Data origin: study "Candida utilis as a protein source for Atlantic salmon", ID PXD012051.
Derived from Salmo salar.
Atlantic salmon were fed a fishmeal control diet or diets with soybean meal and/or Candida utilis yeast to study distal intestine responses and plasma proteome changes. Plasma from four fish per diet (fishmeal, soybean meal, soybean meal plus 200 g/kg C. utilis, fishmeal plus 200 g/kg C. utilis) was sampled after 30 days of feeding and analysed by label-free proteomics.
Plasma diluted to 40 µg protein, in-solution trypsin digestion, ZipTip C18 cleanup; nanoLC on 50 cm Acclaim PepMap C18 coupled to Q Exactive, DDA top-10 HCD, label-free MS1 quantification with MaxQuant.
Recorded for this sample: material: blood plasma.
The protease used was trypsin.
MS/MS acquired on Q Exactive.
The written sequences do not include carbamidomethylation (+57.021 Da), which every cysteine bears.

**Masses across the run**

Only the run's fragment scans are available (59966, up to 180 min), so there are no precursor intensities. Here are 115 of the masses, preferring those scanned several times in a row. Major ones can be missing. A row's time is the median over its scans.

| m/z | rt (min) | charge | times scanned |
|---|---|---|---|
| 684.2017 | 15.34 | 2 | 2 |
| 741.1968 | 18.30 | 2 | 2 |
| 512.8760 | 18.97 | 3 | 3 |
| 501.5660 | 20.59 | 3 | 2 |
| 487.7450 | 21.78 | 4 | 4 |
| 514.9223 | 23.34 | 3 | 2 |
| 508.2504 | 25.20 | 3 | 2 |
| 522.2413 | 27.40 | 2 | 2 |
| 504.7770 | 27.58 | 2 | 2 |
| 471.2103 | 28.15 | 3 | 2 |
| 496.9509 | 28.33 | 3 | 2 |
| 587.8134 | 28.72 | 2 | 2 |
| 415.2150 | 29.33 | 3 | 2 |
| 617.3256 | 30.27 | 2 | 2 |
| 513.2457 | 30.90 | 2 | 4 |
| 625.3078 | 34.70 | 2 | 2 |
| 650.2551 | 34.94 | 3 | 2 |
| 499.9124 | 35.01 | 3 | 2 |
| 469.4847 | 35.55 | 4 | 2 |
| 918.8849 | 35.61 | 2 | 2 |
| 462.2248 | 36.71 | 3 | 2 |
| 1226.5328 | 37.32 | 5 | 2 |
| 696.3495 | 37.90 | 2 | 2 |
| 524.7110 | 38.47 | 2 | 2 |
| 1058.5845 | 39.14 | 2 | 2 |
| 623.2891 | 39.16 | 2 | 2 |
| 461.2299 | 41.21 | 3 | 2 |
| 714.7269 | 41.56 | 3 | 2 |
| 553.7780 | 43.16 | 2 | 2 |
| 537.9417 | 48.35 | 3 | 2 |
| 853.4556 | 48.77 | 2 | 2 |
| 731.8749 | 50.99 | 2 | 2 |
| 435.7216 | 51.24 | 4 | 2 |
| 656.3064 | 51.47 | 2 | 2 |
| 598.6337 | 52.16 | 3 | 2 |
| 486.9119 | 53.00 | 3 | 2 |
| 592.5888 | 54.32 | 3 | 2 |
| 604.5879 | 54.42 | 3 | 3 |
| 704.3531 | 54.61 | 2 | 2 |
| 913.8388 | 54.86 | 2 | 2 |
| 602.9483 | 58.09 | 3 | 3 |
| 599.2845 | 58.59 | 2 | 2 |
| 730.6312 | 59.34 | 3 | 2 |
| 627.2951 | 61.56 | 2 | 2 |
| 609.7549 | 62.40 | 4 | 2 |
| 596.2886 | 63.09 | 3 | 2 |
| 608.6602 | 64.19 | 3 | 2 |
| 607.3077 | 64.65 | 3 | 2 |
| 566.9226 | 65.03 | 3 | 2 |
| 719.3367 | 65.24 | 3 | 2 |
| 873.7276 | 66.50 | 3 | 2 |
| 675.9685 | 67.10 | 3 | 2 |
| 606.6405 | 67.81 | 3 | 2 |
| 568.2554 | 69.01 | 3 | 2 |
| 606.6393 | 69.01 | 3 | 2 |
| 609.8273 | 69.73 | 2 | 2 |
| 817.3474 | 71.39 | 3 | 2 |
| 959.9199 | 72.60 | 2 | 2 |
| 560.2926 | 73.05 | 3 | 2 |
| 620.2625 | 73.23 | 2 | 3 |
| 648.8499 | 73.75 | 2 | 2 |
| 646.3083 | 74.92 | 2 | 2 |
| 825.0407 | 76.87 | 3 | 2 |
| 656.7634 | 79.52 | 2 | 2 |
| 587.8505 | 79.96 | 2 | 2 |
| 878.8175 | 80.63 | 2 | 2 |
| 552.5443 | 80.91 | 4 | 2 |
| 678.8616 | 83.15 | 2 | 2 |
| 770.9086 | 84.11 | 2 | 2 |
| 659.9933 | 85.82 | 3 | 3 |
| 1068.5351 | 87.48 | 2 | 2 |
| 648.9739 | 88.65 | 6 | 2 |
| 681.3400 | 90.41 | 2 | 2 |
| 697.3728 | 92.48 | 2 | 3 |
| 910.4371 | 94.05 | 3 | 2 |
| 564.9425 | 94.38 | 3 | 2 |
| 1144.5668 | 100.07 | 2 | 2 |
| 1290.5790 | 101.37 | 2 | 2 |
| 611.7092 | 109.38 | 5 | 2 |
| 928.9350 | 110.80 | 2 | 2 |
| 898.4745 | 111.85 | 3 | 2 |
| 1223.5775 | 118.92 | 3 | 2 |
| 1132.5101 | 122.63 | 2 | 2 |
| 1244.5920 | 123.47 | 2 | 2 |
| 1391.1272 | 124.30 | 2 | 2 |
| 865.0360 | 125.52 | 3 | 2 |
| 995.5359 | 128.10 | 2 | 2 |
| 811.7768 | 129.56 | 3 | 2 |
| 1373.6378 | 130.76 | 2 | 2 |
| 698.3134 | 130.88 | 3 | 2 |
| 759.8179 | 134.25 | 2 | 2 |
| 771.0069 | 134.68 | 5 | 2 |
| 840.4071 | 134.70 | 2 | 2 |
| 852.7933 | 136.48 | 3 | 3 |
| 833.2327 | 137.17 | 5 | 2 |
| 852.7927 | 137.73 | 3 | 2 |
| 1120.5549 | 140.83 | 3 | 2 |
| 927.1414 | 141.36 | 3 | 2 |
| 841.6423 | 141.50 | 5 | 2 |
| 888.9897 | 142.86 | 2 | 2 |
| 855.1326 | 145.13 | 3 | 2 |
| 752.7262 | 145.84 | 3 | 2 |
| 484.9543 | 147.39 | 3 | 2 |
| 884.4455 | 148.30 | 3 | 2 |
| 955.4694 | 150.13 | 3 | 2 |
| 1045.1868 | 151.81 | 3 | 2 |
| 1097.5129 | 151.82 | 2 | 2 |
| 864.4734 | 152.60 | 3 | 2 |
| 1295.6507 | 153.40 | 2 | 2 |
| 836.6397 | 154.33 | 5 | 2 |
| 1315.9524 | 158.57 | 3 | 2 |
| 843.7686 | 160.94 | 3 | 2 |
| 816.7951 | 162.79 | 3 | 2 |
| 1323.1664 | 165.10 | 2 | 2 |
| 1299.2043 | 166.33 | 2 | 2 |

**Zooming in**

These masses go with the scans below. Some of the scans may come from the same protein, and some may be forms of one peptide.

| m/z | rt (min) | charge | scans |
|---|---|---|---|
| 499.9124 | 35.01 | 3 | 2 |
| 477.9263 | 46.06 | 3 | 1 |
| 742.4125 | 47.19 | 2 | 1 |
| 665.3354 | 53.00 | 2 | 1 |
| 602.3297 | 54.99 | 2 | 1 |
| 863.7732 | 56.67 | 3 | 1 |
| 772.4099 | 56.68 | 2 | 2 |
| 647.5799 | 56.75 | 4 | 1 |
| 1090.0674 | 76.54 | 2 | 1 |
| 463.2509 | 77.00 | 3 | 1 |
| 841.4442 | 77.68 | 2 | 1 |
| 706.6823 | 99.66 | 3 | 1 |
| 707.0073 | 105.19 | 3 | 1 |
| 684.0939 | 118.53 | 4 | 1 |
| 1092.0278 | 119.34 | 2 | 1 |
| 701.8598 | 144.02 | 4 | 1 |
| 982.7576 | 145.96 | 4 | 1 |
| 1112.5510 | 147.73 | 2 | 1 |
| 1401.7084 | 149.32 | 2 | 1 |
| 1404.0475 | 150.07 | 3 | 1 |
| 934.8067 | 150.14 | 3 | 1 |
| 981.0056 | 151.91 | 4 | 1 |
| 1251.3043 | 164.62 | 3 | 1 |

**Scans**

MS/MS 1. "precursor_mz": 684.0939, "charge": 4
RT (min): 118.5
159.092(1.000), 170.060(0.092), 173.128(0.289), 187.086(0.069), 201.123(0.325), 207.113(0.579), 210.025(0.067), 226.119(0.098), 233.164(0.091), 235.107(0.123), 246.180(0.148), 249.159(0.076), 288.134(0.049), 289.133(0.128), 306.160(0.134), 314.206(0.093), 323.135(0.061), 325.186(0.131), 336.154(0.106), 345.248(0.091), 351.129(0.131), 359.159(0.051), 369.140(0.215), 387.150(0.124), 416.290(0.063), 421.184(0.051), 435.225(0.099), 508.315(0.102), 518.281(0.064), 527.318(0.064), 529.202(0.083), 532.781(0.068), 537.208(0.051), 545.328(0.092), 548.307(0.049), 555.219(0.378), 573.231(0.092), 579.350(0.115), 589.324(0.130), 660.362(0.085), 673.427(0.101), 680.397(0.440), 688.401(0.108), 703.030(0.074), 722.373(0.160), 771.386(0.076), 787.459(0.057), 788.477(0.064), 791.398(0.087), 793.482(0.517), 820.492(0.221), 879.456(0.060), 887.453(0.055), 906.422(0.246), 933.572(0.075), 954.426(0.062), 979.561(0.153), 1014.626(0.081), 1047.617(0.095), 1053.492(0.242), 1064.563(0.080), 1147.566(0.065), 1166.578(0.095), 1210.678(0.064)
Labelled peaks: 159.092: W immonium; 207.113: a(2); 235.107: b(2); 416.290: y(4); 421.184: b(3); 527.318: y(5)-H2O; 545.328: y(5); 673.427: y(6); 703.030: y(18)+++; 820.492: y(7); 933.572: y(8); 1047.617: y(9); 1147.566: y(20)-NH3++; 1210.678: y(10)
Top candidate: SFWFGPNNDKNDVYNIFKEVGIK at M+2
Reliability: fair

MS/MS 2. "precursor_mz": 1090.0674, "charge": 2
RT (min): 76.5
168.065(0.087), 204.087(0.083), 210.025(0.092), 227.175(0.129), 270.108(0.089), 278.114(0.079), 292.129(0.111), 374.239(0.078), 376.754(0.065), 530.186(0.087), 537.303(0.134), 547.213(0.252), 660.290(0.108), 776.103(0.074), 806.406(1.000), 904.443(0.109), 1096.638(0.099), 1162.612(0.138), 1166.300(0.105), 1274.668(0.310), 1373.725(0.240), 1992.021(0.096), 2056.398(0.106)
Labelled peaks: 227.175: b(2); 270.108: internal-PGD; 278.114: internal-YN; 292.129: internal-YQ; 374.239: y(3); 537.303: y(4); 547.213: internal-PGDYN; 806.406: y(7); 904.443: b(7); 1162.612: y(10); 1274.668: b(10); 1373.725: b(11)
Top candidate: LLYQEEQLKEVPGDYNIK
Reliability: good

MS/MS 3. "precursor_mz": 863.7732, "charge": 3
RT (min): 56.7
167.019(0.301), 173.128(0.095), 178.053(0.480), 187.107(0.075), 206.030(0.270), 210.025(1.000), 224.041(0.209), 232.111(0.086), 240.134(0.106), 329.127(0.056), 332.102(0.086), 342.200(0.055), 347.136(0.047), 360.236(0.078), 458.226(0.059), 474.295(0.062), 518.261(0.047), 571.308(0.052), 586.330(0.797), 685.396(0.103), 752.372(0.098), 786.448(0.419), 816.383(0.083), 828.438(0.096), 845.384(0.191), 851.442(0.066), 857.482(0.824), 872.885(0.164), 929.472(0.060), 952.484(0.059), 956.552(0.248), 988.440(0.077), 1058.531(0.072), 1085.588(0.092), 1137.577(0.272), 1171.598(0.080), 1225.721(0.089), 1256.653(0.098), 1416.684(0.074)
Labelled peaks: 187.107: b(2); 240.134: b(3)-H2O; 332.102: internal-CGN; 360.236: y(3); 458.226: b(5); 571.308: b(6); 586.330: y(5); 685.396: y(6); 786.448: y(7); 816.383: b(15)++; 857.482: y(8); 956.552: y(9); 1058.531: b(10); 1085.588: y(10); 1256.653: y(12); 1416.684: y(13)
Top candidate: VSAEALKTEELCGNEVATVPEKGR at M+2
Reliability: firm

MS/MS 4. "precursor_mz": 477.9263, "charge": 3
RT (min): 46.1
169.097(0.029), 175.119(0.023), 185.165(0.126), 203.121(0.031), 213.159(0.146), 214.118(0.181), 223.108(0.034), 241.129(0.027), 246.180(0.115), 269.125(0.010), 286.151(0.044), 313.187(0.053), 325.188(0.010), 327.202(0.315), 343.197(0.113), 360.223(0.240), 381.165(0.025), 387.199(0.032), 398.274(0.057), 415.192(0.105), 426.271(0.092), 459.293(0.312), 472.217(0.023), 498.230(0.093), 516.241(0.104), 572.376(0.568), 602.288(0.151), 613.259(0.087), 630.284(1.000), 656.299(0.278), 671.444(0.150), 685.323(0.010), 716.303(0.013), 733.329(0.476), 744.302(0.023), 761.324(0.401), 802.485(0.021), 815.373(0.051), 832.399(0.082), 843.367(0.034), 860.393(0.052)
Labelled peaks: 185.165: internal-VI-CO; 213.159: internal-VI; 214.118: internal-VN; 246.180: y(2); 269.125: b(2)-NH3; 286.151: b(2); 313.187: internal-VNV; 327.202: internal-IVN; 343.197: y(3)-NH3; 360.223: y(3); 381.165: b(6)++; 387.199: a(3); 415.192: b(3); 426.271: internal-VIVN; 459.293: y(4); 498.230: b(4)-H2O; 516.241: b(4); 572.376: y(5); 602.288: a(5); 613.259: b(5)-NH3; 630.284: b(5); 671.444: y(6); 733.329: a(6); 744.302: b(6)-NH3; 761.324: b(6); 802.485: y(7); 832.399: a(7); 843.367: b(7)-NH3; 860.393: b(7)
Top candidate: REETNMVIVNVK
Reliability: firm

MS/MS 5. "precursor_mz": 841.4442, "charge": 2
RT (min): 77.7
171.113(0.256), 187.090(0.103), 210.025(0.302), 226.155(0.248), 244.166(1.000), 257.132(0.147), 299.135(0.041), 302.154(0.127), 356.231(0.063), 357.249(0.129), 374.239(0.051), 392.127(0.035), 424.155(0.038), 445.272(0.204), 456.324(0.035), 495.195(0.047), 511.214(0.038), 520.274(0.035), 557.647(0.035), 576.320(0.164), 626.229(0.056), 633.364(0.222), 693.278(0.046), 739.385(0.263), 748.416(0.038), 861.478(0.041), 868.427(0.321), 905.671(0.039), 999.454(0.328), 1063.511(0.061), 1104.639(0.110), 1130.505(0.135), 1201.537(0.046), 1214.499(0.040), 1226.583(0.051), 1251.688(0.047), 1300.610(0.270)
Labelled peaks: 226.155: y(2)-H2O; 244.166: y(2); 299.135: b(3)-H2O; 357.249: y(3); 456.324: y(4); 520.274: internal-KEYV; 693.278: b(6); 748.416: y(6); 1063.511: b(9); 1104.639: y(9); 1226.583: b(10); 1251.688: y(10)
Top candidate: TSQNFDIKEYVLPK
Reliability: firm

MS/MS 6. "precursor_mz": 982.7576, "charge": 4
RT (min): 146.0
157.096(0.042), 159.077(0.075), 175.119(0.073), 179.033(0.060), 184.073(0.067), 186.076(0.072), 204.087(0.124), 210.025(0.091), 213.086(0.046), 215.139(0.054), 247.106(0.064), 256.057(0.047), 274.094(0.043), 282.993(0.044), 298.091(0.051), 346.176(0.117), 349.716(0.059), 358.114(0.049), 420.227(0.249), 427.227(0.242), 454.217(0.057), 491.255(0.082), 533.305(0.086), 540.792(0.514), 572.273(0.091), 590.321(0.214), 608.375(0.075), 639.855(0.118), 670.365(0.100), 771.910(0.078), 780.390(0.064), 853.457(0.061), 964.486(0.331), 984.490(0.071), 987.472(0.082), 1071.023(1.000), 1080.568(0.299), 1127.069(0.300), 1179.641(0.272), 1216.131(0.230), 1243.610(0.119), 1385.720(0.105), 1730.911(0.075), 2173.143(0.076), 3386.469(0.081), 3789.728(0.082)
Labelled peaks: 346.176: internal-TML; 420.227: y(3); 533.305: y(4); 572.273: b(5); 608.375: internal-PLAQVV; 670.365: y(5); 853.457: b(8); 964.486: y(17)++; 1080.568: b(10); 1127.069: y(20)++; 1179.641: b(11); 1385.720: y(11)
Top candidate: MPELTPLAQVVVYTMLPDGEAVADSRDFPIHLCLK at M+2
Reliability: good

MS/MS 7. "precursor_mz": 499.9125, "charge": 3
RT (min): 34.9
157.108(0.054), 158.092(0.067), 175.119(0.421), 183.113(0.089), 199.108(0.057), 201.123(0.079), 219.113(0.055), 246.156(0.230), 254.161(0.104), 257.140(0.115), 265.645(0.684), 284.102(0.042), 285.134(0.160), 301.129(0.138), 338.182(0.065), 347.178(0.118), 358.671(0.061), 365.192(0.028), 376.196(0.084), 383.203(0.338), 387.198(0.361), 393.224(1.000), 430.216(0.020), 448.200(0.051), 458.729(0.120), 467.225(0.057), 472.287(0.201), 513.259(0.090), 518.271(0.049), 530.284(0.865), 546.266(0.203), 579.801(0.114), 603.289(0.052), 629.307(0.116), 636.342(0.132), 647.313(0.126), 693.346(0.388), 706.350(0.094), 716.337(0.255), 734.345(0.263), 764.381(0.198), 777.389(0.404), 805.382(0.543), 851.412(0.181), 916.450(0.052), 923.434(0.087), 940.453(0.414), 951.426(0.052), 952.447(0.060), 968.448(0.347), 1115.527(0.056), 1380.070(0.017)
Labelled peaks: 157.108: y(1)-H2O; 158.092: y(1)-NH3; 175.119: y(1); 219.113: internal-FA; 246.156: y(2); 254.161: b(2); 257.140: internal-HF-CO; 265.645: y(4)++; 285.134: internal-HF; 301.129: internal-YH; 347.178: y(5)++; 358.671: b(6)-H2O++; 365.192: b(3)-H2O; 376.196: y(3)-NH3; 383.203: b(3); 393.224: y(3); 448.200: internal-YHF; 513.259: y(4)-NH3; 518.271: a(4); 530.284: y(4); 546.266: b(4); 629.307: b(5)-H2O; 647.313: b(5); 693.346: y(5); 706.350: a(6); 716.337: b(6)-H2O; 734.345: b(6); 764.381: y(6); 777.389: a(7); 805.382: b(7); 851.412: y(7); 940.453: a(8); 951.426: b(8)-NH3; 968.448: b(8); 1115.527: y(9)
Top candidate: RPEYTSAYHFAR
Reliability: firm

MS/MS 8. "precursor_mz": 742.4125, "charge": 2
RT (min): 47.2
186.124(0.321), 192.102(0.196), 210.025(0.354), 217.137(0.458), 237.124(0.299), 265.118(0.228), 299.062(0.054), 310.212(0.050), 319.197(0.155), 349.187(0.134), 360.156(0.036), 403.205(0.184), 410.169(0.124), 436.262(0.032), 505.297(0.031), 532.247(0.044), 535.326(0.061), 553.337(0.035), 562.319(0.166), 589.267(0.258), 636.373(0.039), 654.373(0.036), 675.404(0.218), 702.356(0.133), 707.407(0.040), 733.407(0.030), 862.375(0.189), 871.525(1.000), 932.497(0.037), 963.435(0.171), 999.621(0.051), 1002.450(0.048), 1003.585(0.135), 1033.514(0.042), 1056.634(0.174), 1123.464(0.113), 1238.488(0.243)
Labelled peaks: 186.124: internal-GK; 237.124: a(2); 265.118: b(2); 310.212: internal-PVL; 319.197: y(3); 349.187: internal-YGK; 410.169: b(3)-H2O; 436.262: y(9)++; 505.297: y(5); 553.337: internal-PVLGSV; 562.319: y(6); 675.404: y(7); 733.407: parent-H2O++; 871.525: y(9); 999.621: y(10); 1056.634: y(11)
Top candidate: YTYGKPVLGSVTAK
Reliability: firm

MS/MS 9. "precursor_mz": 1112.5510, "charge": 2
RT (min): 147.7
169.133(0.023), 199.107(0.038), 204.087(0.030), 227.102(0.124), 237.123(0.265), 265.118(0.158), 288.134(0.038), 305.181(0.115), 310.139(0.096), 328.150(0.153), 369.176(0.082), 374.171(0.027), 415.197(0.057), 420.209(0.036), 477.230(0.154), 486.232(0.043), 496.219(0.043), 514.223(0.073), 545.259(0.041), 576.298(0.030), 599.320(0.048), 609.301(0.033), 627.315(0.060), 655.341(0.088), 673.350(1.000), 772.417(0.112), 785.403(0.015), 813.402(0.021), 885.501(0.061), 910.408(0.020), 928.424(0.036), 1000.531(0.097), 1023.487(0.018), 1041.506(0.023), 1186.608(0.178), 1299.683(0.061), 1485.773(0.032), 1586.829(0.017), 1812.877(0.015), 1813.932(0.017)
Labelled peaks: 199.107: internal-PE-CO; 227.102: internal-PE; 237.123: a(2); 265.118: b(2); 288.134: internal-TW; 305.181: y(3); 310.139: internal-PET-H2O; 328.150: internal-PET; 369.176: internal-PVGD; 374.171: internal-FPE; 415.197: internal-IWD; 420.209: y(4); 477.230: y(5); 576.298: y(6); 627.315: internal-PETWI; 655.341: y(7)-H2O; 673.350: y(7); 772.417: y(8); 785.403: y(14)-NH3++; 885.501: y(9); 1000.531: y(10); 1186.608: y(11); 1299.683: y(12); 1485.773: y(13); 1586.829: y(14)
Top candidate: TYFPETWIWDLVPVGDTGK
Reliability: firm

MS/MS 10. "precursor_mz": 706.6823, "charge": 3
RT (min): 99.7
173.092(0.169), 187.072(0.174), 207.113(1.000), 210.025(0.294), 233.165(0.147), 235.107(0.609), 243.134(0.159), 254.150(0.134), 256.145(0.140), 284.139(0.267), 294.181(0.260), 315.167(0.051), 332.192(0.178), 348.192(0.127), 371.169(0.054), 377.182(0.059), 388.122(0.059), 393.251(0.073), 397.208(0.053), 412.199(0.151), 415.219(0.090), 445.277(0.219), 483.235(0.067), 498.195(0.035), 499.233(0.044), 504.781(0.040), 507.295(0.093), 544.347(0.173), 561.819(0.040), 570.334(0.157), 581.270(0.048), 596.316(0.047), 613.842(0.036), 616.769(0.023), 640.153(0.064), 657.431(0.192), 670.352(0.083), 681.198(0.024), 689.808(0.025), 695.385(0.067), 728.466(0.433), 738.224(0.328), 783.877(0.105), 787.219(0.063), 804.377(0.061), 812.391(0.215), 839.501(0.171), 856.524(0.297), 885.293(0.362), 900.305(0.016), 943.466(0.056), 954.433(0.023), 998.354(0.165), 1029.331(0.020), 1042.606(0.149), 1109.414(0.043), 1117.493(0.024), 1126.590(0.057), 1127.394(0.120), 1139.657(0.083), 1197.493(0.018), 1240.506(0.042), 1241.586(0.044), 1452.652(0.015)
Labelled peaks: 207.113: a(2); 235.107: b(2); 254.150: y(4)++; 294.181: y(2); 348.192: b(3); 377.182: internal-VYN; 393.251: y(3); 507.295: y(4); 670.352: y(5); 783.877: y(13)++; 812.391: y(14)++; 1126.590: y(9)
Top candidate: SFLFGPNNDKNDVYNVFK
Reliability: firm

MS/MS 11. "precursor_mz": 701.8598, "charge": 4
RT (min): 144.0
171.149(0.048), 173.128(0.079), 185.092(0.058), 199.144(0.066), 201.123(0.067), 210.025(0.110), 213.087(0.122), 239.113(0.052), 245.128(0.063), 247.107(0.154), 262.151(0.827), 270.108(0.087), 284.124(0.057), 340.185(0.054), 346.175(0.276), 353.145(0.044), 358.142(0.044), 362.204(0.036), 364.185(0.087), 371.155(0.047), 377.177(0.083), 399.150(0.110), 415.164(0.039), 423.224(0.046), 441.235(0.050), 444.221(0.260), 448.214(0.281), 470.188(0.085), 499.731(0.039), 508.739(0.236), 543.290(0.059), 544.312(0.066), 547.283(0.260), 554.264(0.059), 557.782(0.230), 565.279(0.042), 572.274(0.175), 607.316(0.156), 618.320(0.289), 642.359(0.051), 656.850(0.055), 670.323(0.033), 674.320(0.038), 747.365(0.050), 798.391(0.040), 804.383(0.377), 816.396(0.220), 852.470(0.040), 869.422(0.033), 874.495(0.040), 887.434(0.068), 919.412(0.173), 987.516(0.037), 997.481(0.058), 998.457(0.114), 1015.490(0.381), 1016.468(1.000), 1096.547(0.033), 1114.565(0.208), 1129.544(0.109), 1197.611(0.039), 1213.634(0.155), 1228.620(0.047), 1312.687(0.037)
Labelled peaks: 171.149: internal-VV-CO; 173.128: internal-TV-CO; 185.092: internal-PD-CO; 199.144: internal-VV; 201.123: internal-TV; 213.087: internal-PD; 245.128: y(2)-NH3; 262.151: y(2); 270.108: internal-PDG; 340.185: internal-PEL; 346.175: internal-TPF; 358.142: b(3); 364.185: internal-VYT; 377.177: y(3); 399.150: internal-PDGE; 441.235: internal-PELT; 444.221: internal-PFAQ; 448.214: y(4); 470.188: internal-PDGEA; 499.731: y(10)-H2O++; 508.739: y(10)++; 543.290: internal-PFAQV; 547.283: y(5); 554.264: b(5)-H2O; 565.279: y(11)++; 572.274: b(5); 618.320: y(6); 642.359: internal-PFAQVV; 747.365: y(7); 798.391: b(7)-H2O; 804.383: y(8); 816.396: b(7); 869.422: b(8)-H2O; 887.434: b(8); 919.412: y(9); 997.481: b(9)-H2O; 998.457: b(9)-NH3; 1015.490: b(9); 1016.468: y(10); 1096.547: b(10)-H2O; 1114.565: b(10); 1129.544: y(11); 1213.634: b(11); 1228.620: y(12); 1312.687: b(12)
Top candidate: MPELTPFAQVVVYTVLPDGEAVADSR
Reliability: good

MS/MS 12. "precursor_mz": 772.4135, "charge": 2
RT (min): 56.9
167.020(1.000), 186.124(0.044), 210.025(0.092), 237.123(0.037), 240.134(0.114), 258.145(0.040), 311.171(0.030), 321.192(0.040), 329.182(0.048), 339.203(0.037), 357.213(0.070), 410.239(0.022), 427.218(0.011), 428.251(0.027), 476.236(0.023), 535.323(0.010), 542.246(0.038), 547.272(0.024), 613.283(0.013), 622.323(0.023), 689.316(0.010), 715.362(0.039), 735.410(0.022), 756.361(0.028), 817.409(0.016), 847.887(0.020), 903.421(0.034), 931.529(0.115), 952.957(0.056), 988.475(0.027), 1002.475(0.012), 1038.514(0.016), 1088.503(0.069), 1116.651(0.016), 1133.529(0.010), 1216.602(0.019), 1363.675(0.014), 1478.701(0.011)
Labelled peaks: 237.123: a(2); 622.323: y(6); 735.410: y(7); 931.529: y(9); 1116.651: y(11)
Top candidate: YTYGKPVLGSVTMK
Reliability: good

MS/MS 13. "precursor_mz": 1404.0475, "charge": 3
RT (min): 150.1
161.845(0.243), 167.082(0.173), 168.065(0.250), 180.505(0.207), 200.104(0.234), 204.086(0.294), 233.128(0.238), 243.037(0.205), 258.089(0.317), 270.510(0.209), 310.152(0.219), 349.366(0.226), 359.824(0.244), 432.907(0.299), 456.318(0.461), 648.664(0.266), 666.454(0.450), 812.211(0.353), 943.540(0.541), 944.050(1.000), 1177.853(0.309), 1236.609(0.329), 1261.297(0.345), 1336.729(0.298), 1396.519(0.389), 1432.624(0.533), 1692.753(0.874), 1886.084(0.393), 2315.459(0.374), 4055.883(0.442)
Labelled peaks: 456.318: y(4); 666.454: y(6); 943.540: y(17)++; 944.050: y(17)++ M+1; 1432.624: b(12); 1692.753: b(14); 1886.084: y(17)
Top candidate: LSGYSYRVEDFDPYPCLPYPPIIEEELEVAPLPVLK at M+2
Reliability: tentative

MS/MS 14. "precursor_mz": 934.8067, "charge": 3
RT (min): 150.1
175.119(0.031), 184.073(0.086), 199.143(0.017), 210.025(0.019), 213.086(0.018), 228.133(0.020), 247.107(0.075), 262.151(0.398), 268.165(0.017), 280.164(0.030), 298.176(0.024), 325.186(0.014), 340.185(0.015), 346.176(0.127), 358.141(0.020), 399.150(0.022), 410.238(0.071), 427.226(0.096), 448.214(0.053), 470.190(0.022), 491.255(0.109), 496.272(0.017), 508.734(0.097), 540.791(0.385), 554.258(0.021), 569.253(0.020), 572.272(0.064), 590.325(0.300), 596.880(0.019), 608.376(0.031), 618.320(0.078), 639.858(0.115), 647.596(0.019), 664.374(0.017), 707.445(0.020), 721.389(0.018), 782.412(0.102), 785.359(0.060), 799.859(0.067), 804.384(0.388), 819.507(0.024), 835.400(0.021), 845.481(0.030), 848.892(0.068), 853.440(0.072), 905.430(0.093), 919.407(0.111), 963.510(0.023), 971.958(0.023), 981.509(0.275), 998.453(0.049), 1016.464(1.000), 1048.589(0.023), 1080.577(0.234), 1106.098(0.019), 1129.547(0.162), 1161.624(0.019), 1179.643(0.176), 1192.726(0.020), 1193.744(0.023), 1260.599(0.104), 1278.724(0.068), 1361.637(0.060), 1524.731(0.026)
Labelled peaks: 175.119: y(1); 199.143: internal-VV; 213.086: internal-PD; 228.133: internal-QV; 262.151: y(2); 340.185: internal-PEL; 358.141: b(3); 399.150: internal-PDGE; 410.238: internal-PLAQ; 448.214: y(4); 470.190: internal-PDGEA; 508.734: y(10)++; 554.258: b(5)-H2O; 569.253: internal-PDGEAV; 572.272: b(5); 608.376: internal-PLAQVV; 618.320: y(6); 782.412: b(7); 804.384: y(8); 853.440: b(8); 919.407: y(9); 981.509: b(9); 998.453: y(10)-H2O; 1016.464: y(10); 1080.577: b(10); 1129.547: y(11); 1161.624: b(11)-H2O; 1179.643: b(11); 1260.599: y(12); 1361.637: y(13)
Top candidate: MPELTPLAQVVVYTMLPDGEAVADSR
Reliability: good

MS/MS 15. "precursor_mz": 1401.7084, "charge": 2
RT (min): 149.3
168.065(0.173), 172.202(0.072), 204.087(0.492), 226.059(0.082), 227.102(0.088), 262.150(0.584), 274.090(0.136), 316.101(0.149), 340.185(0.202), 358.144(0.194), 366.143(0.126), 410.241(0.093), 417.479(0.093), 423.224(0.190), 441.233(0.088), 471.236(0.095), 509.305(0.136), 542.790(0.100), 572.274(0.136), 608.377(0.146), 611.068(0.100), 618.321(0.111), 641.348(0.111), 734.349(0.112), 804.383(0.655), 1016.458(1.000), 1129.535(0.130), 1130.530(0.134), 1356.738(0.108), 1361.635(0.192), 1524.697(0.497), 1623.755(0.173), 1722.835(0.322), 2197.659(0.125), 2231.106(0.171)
Same neutral mass as scan 14, at another charge. Recurring here: that scan's b(3), b(5), y(2), y(6), y(8), y(10), y(11) and y(13).
Labelled peaks: 227.102: internal-PE; 262.150: y(2); 340.185: internal-PEL; 358.144: b(3); 410.241: internal-PLAQ; 441.233: internal-PELT; 471.236: b(4); 509.305: internal-PLAQV; 572.274: b(5); 608.377: internal-PLAQVV; 618.321: y(6); 804.383: y(8); 1016.458: y(10); 1129.535: y(11); 1130.530: y(11) M+1; 1361.635: y(13); 1524.697: y(14); 1623.755: y(15); 1722.835: y(16); 2231.106: y(21)
Top candidate: MPELTPLAQVVVYTMLPDGEAVADSR
Reliability: good

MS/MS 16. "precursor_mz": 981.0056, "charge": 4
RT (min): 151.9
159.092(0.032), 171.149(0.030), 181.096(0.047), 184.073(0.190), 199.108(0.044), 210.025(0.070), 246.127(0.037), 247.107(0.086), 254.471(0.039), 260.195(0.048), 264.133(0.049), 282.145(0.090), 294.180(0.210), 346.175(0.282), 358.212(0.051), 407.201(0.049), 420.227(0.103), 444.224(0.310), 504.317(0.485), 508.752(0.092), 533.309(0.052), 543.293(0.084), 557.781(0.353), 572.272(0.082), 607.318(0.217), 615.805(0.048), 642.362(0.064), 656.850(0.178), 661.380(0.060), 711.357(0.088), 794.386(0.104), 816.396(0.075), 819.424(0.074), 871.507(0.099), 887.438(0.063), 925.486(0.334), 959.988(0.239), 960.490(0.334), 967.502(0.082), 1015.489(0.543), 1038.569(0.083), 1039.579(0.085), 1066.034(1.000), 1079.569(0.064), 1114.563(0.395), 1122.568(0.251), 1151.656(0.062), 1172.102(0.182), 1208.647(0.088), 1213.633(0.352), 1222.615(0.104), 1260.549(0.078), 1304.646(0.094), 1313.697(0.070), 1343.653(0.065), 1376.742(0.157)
Labelled peaks: 181.096: internal-TP-H2O; 199.108: internal-TP; 260.195: y(2); 346.175: internal-TPF; 358.212: internal-FPI; 420.227: y(3); 444.224: internal-PFAQ; 533.309: y(4); 543.293: internal-PFAQV; 572.272: b(5); 642.362: internal-PFAQVV; 661.380: y(5); 816.396: b(7); 871.507: y(7); 887.438: b(8); 959.988: y(17)++; 960.490: y(17)++ M+1; 1015.489: b(9); 1066.034: y(19)++; 1114.563: b(10); 1122.568: y(20)++; 1172.102: y(21)++; 1213.633: b(11); 1222.615: y(22)++; 1376.742: y(11)
Top candidate: MPELTPFAQVVVYTVLPDGEAVADSRDFPIQLCLK at M+2
Reliability: good

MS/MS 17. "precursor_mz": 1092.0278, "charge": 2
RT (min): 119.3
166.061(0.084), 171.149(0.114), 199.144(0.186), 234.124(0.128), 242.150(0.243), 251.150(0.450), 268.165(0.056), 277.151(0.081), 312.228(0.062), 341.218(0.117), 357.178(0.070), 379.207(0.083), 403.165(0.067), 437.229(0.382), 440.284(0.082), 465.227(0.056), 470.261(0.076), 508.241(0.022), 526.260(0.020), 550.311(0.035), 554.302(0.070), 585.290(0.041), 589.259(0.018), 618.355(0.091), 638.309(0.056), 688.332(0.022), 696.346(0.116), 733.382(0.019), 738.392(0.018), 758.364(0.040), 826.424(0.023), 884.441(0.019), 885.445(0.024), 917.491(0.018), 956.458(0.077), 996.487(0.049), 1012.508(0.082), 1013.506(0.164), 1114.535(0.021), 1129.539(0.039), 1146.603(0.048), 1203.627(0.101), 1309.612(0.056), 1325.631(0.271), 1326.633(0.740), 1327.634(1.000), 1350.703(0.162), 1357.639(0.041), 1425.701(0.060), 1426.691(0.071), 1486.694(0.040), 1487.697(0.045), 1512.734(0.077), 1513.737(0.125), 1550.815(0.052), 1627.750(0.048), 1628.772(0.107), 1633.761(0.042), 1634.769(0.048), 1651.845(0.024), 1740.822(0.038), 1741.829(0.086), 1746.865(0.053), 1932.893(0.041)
Labelled peaks: 251.150: b(2); 437.229: b(3); 550.311: b(4); 554.302: y(4); 826.424: b(6); 956.458: y(7); 1114.535: b(9); 1357.639: y(11); 1486.694: y(12); 1487.697: y(12) M+1; 1633.761: y(13); 1634.769: y(13) M+1
Top candidate: LHWLFESSNICELYLMK
Reliability: good
Apparently also in the isolation window: SLAPYTTVFGTQLADATATVR/2 at m/z 1092.07, with 618.355: y(6); 733.382: y(7); 1203.627: y(12); 1350.703: y(13); 1550.815: y(15)

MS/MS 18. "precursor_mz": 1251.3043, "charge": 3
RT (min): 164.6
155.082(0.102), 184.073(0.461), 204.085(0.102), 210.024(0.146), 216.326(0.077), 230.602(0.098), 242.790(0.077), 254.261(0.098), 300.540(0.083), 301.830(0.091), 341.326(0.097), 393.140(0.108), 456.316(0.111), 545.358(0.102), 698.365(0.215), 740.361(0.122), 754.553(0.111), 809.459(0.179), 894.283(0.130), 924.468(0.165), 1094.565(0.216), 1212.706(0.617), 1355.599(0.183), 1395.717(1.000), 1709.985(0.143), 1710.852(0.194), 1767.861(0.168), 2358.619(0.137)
Labelled peaks: 155.082: internal-GP; 698.365: y(13)++; 809.459: y(7); 924.468: y(8); 1094.565: y(10); 1395.717: y(13); 1710.852: y(16); 1767.861: y(17)
Top candidate: TDSLEVEM[Oxidation]TSYVLLALLSGPSMPGFGLDYSTAIVR at M+3
Reliability: tentative
Also possible: TDSLEVEMTSYVLLALLSGPSM[Oxidation]PGFGLDYSTAIVR at M+3 (speculative)

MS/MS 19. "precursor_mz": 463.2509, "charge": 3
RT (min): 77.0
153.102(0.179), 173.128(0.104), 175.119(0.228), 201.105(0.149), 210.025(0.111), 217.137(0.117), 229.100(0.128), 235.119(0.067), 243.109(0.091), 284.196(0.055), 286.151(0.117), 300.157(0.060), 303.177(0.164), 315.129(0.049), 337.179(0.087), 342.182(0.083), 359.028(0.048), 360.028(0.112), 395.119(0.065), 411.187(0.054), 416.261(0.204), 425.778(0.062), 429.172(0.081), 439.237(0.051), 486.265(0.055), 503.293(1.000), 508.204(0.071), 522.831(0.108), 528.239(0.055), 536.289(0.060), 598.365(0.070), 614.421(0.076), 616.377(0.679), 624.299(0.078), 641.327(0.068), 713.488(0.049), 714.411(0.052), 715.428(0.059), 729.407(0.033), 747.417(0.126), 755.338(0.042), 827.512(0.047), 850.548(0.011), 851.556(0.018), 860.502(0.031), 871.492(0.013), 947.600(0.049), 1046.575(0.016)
Labelled peaks: 175.119: y(1); 243.109: internal-NQ; 286.151: y(2)-NH3; 300.157: internal-GEL; 303.177: y(2); 315.129: internal-QGE; 416.261: y(3); 429.172: internal-NQGE; 486.265: y(4)-NH3; 503.293: y(4); 528.239: b(5); 598.365: y(5)-H2O; 616.377: y(5); 624.299: b(6)-NH3; 641.327: b(6); 729.407: y(6)-H2O; 747.417: y(6); 755.338: b(7)-NH3; 860.502: y(7); 1046.575: y(9)
Top candidate: VNQGELMLSLQR
Reliability: firm

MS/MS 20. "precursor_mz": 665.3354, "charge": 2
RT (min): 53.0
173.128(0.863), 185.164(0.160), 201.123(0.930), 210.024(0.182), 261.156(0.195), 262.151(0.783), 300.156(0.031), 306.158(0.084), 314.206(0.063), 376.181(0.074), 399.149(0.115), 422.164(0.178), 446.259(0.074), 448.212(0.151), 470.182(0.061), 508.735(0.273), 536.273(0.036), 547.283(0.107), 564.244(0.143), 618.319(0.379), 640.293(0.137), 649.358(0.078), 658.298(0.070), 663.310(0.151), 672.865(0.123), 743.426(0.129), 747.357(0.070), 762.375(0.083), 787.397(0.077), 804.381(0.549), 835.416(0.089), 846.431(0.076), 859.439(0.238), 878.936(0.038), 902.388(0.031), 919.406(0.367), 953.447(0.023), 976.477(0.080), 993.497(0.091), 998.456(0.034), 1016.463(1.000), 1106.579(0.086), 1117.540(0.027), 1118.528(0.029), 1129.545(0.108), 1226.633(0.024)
Relative to scan 11, this peptide measures about 1474.75 Da lighter. Shared peaks include that scan's y(5), y(6), y(7), y(8), y(9), y(10), y(10)++ and y(11).
Labelled peaks: 173.128: a(2); 201.123: b(2); 262.151: y(2); 300.156: internal-EAV; 314.206: b(3); 399.149: internal-PDGE; 448.212: y(4); 508.735: y(10)++; 547.283: y(5); 618.319: y(6); 747.357: y(7); 804.381: y(8); 902.388: y(9)-NH3; 919.406: y(9); 998.456: y(10)-H2O; 1016.463: y(10); 1129.545: y(11)
Top candidate: TVLPDGEAVADSR
Reliability: firm

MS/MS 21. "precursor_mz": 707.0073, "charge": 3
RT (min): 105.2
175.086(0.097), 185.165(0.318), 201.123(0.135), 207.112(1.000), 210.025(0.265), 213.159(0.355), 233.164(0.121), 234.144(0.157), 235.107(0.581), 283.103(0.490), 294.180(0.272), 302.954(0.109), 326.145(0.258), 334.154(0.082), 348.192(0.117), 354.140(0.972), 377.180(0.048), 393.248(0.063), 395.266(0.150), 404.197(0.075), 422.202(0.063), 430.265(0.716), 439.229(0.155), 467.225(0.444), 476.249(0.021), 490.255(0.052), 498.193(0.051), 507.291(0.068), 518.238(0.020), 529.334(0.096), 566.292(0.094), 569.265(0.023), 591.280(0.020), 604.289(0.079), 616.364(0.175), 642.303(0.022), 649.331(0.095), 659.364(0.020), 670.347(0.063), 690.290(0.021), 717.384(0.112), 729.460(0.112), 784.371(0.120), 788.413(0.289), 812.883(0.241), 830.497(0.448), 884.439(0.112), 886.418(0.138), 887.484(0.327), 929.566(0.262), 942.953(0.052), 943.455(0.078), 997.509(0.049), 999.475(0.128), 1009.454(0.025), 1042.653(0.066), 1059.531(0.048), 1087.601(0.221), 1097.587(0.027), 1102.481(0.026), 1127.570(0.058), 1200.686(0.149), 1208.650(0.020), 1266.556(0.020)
Against scan 10, the neutral mass is about 0.97 Da heavier. Recurring here: scan 10's b(2), b(3), y(2), y(3), y(4) and y(5). Moved by the same mass, divided by the ion's charge: scan 10's y(9) to 1127.570, y(13)++ to 784.371, y(14)++ to 812.883.
Labelled peaks: 207.112: a(2); 235.107: b(2); 294.180: y(2); 326.145: internal-PNN; 348.192: b(3); 377.180: internal-VYN; 393.248: y(3); 476.249: internal-VYNV; 507.291: y(4); 569.265: internal-PNNDK; 591.280: y(15)+++; 649.331: b(6); 670.347: y(5); 784.371: y(13)++; 812.883: y(14)++; 884.439: y(7); 886.418: y(15)++; 942.953: y(16)++; 943.455: y(16)++ M+1; 999.475: y(8); 1127.570: y(9)
Top candidate: SFLFGPNNDKN[Deamidated]DVYNVFK
Reliability: firm

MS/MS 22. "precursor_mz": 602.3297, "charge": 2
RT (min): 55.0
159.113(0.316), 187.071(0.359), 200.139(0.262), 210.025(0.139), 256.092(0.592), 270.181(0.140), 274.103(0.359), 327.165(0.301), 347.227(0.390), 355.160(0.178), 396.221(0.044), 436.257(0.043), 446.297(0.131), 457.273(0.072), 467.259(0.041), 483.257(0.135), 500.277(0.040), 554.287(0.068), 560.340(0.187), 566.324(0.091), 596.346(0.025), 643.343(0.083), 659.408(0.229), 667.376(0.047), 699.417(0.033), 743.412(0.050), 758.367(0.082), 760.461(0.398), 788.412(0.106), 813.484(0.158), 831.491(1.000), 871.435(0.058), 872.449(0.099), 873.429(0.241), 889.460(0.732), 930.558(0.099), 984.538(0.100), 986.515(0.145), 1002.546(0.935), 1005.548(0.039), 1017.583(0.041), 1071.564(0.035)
Labelled peaks: 187.071: b(2); 256.092: b(3)-H2O; 274.103: b(3); 347.227: y(3); 355.160: b(4)-H2O; 446.297: y(4); 457.273: y(9)-NH3++; 560.340: y(5); 659.408: y(6); 758.367: b(8); 760.461: y(7); 813.484: y(8)-H2O; 831.491: y(8); 930.558: y(9); 1017.583: y(10)
Top candidate: ADSVATVNVSIK
Reliability: good

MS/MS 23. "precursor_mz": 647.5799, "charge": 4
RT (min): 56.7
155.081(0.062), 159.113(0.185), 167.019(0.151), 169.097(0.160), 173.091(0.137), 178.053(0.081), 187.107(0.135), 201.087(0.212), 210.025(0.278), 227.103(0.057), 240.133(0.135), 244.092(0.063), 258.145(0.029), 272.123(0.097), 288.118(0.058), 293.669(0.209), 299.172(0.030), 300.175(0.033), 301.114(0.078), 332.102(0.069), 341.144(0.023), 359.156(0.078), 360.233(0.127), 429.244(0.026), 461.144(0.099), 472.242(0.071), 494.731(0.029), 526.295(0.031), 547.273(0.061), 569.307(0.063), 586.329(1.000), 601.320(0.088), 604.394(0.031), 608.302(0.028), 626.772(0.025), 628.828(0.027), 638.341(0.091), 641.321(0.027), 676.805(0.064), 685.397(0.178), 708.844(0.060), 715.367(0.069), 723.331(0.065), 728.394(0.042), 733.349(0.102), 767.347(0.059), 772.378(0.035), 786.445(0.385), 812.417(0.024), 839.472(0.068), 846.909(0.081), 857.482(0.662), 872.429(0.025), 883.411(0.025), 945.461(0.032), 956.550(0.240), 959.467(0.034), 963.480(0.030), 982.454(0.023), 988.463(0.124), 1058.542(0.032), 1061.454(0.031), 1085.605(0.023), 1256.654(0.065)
Labelled peaks: 155.081: internal-AT-H2O; 159.113: a(2); 169.097: b(2)-H2O; 173.091: internal-AT; 187.107: b(2); 201.087: internal-AE; 227.103: internal-PE; 240.133: b(3)-H2O; 244.092: internal-NE; 258.145: b(3); 272.123: internal-AEA; 288.118: internal-SAE; 293.669: y(5)++; 301.114: internal-GNE; 332.102: internal-CGN; 359.156: internal-SAEA; 360.233: y(3); 429.244: y(8)++; 461.144: internal-CGNE; 569.307: y(5)-NH3; 586.329: y(5); 628.828: y(12)++; 685.397: y(6); 708.844: y(13)++; 786.445: y(7); 839.472: y(8)-H2O; 857.482: y(8); 956.550: y(9); 1058.542: b(10); 1256.654: y(12)
Top candidate: VSAEALKTEELCGNEVATVPEKGR
Reliability: firm

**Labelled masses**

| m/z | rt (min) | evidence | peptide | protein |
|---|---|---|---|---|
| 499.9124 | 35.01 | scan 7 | RPEYTSAYHFAR | a variant or close relative of Alpha-2-macroglobulin isoform X1 (A0ABM3FAX4) |
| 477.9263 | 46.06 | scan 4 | REETNMVIVNVK | a variant or close relative of Alpha-2-macroglobulin isoform X1 (A0ABM3FAX4) |
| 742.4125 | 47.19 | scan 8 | YTYGKPVLGSVTAK | Alpha-2-macroglobulin isoform X1 (A0ABM3FAX4) |
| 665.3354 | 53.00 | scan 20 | TVLPDGEAVADSR | Alpha-2-macroglobulin isoform X1 (A0ABM3FAX4) |
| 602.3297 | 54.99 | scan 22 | ADSVATVNVSIK | Alpha-2-macroglobulin isoform X1 (A0ABM3FAX4) |
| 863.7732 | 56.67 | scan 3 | VSAEALKTEELCGNEVATVPEKGR at M+2 | a variant or close relative of Alpha-2-macroglobulin isoform X1 (A0ABM3FAX4) |
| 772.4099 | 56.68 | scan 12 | YTYGKPVLGSVTMK | a variant or close relative of Alpha-2-macroglobulin isoform X1 (A0ABM3FAX4) |
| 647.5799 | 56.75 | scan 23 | VSAEALKTEELCGNEVATVPEKGR | a variant or close relative of Alpha-2-macroglobulin isoform X1 (A0ABM3FAX4) |
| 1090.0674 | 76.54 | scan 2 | LLYQEEQLKEVPGDYNIK | a variant or close relative of Alpha-2-macroglobulin isoform X1 (A0ABM3FAX4) |
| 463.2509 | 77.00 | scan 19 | VNQGELMLSLQR | Alpha-2-macroglobulin isoform X1 (A0ABM3FAX4) |
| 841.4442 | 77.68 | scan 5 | TSQNFDIKEYVLPK | Alpha-2-macroglobulin isoform X1 (A0ABM3FAX4) |
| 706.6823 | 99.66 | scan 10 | SFLFGPNNDKNDVYNVFK | a variant or close relative of Alpha-2-macroglobulin isoform X1 (A0ABM3FAX4) |
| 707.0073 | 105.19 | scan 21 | SFLFGPNNDKN[Deamidated]DVYNVFK | a variant or close relative of Alpha-2-macroglobulin isoform X1 (A0ABM3FAX4) |
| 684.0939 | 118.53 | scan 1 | SFWFGPNNDKNDVYNIFKEVGIK at M+2 (uncertain) | Alpha-2-macroglobulin isoform X1 (A0ABM3FAX4), if the peptide is right |
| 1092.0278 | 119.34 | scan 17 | LHWLFESSNICELYLMK | a variant or close relative of Alpha-2-macroglobulin isoform X1 (A0ABM3FAX4) |
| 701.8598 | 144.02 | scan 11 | MPELTPFAQVVVYTVLPDGEAVADSR | Alpha-2-macroglobulin isoform X1 (A0ABM3FAX4) |
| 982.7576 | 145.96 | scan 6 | MPELTPLAQVVVYTMLPDGEAVADSRDFPIHLCLK at M+2 | a variant or close relative of Alpha-2-macroglobulin isoform X1 (A0ABM3FAX4) |
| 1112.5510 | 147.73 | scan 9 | TYFPETWIWDLVPVGDTGK | a variant or close relative of Alpha-2-macroglobulin isoform X1 (A0ABM3FAX4) |
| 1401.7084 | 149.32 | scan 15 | MPELTPLAQVVVYTMLPDGEAVADSR | a variant or close relative of Alpha-2-macroglobulin isoform X1 (A0ABM3FAX4) |
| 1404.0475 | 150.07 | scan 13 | LSGYSYRVEDFDPYPCLPYPPIIEEELEVAPLPVLK at M+2 (uncertain) | a variant or close relative of Alpha-2-macroglobulin isoform X1 (A0ABM3FAX4), if the peptide is right |
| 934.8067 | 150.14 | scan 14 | MPELTPLAQVVVYTMLPDGEAVADSR | a variant or close relative of Alpha-2-macroglobulin isoform X1 (A0ABM3FAX4) |
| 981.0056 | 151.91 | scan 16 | MPELTPFAQVVVYTVLPDGEAVADSRDFPIQLCLK at M+2 | Alpha-2-macroglobulin isoform X1 (A0ABM3FAX4) |
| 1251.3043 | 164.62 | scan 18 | TDSLEVEM[Oxidation]TSYVLLALLSGPSMPGFGLDYSTAIVR at M+3 (only a guess) | a variant or close relative of Alpha-2-macroglobulin isoform X1 (A0ABM3FAX4), if the peptide is right |

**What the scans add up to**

- Scans 2, 3, 4, 5, 6, 7, 8, 9, 10, 11, 12, 14, 15, 16, 17, 19, 20, 21, 22 and 23: 17 peptides of Alpha-2-macroglobulin isoform X1 (LOC106612540, A0ABM3FAX4) or of its close relatives. Scans 1, 13 and 18 may belong here too.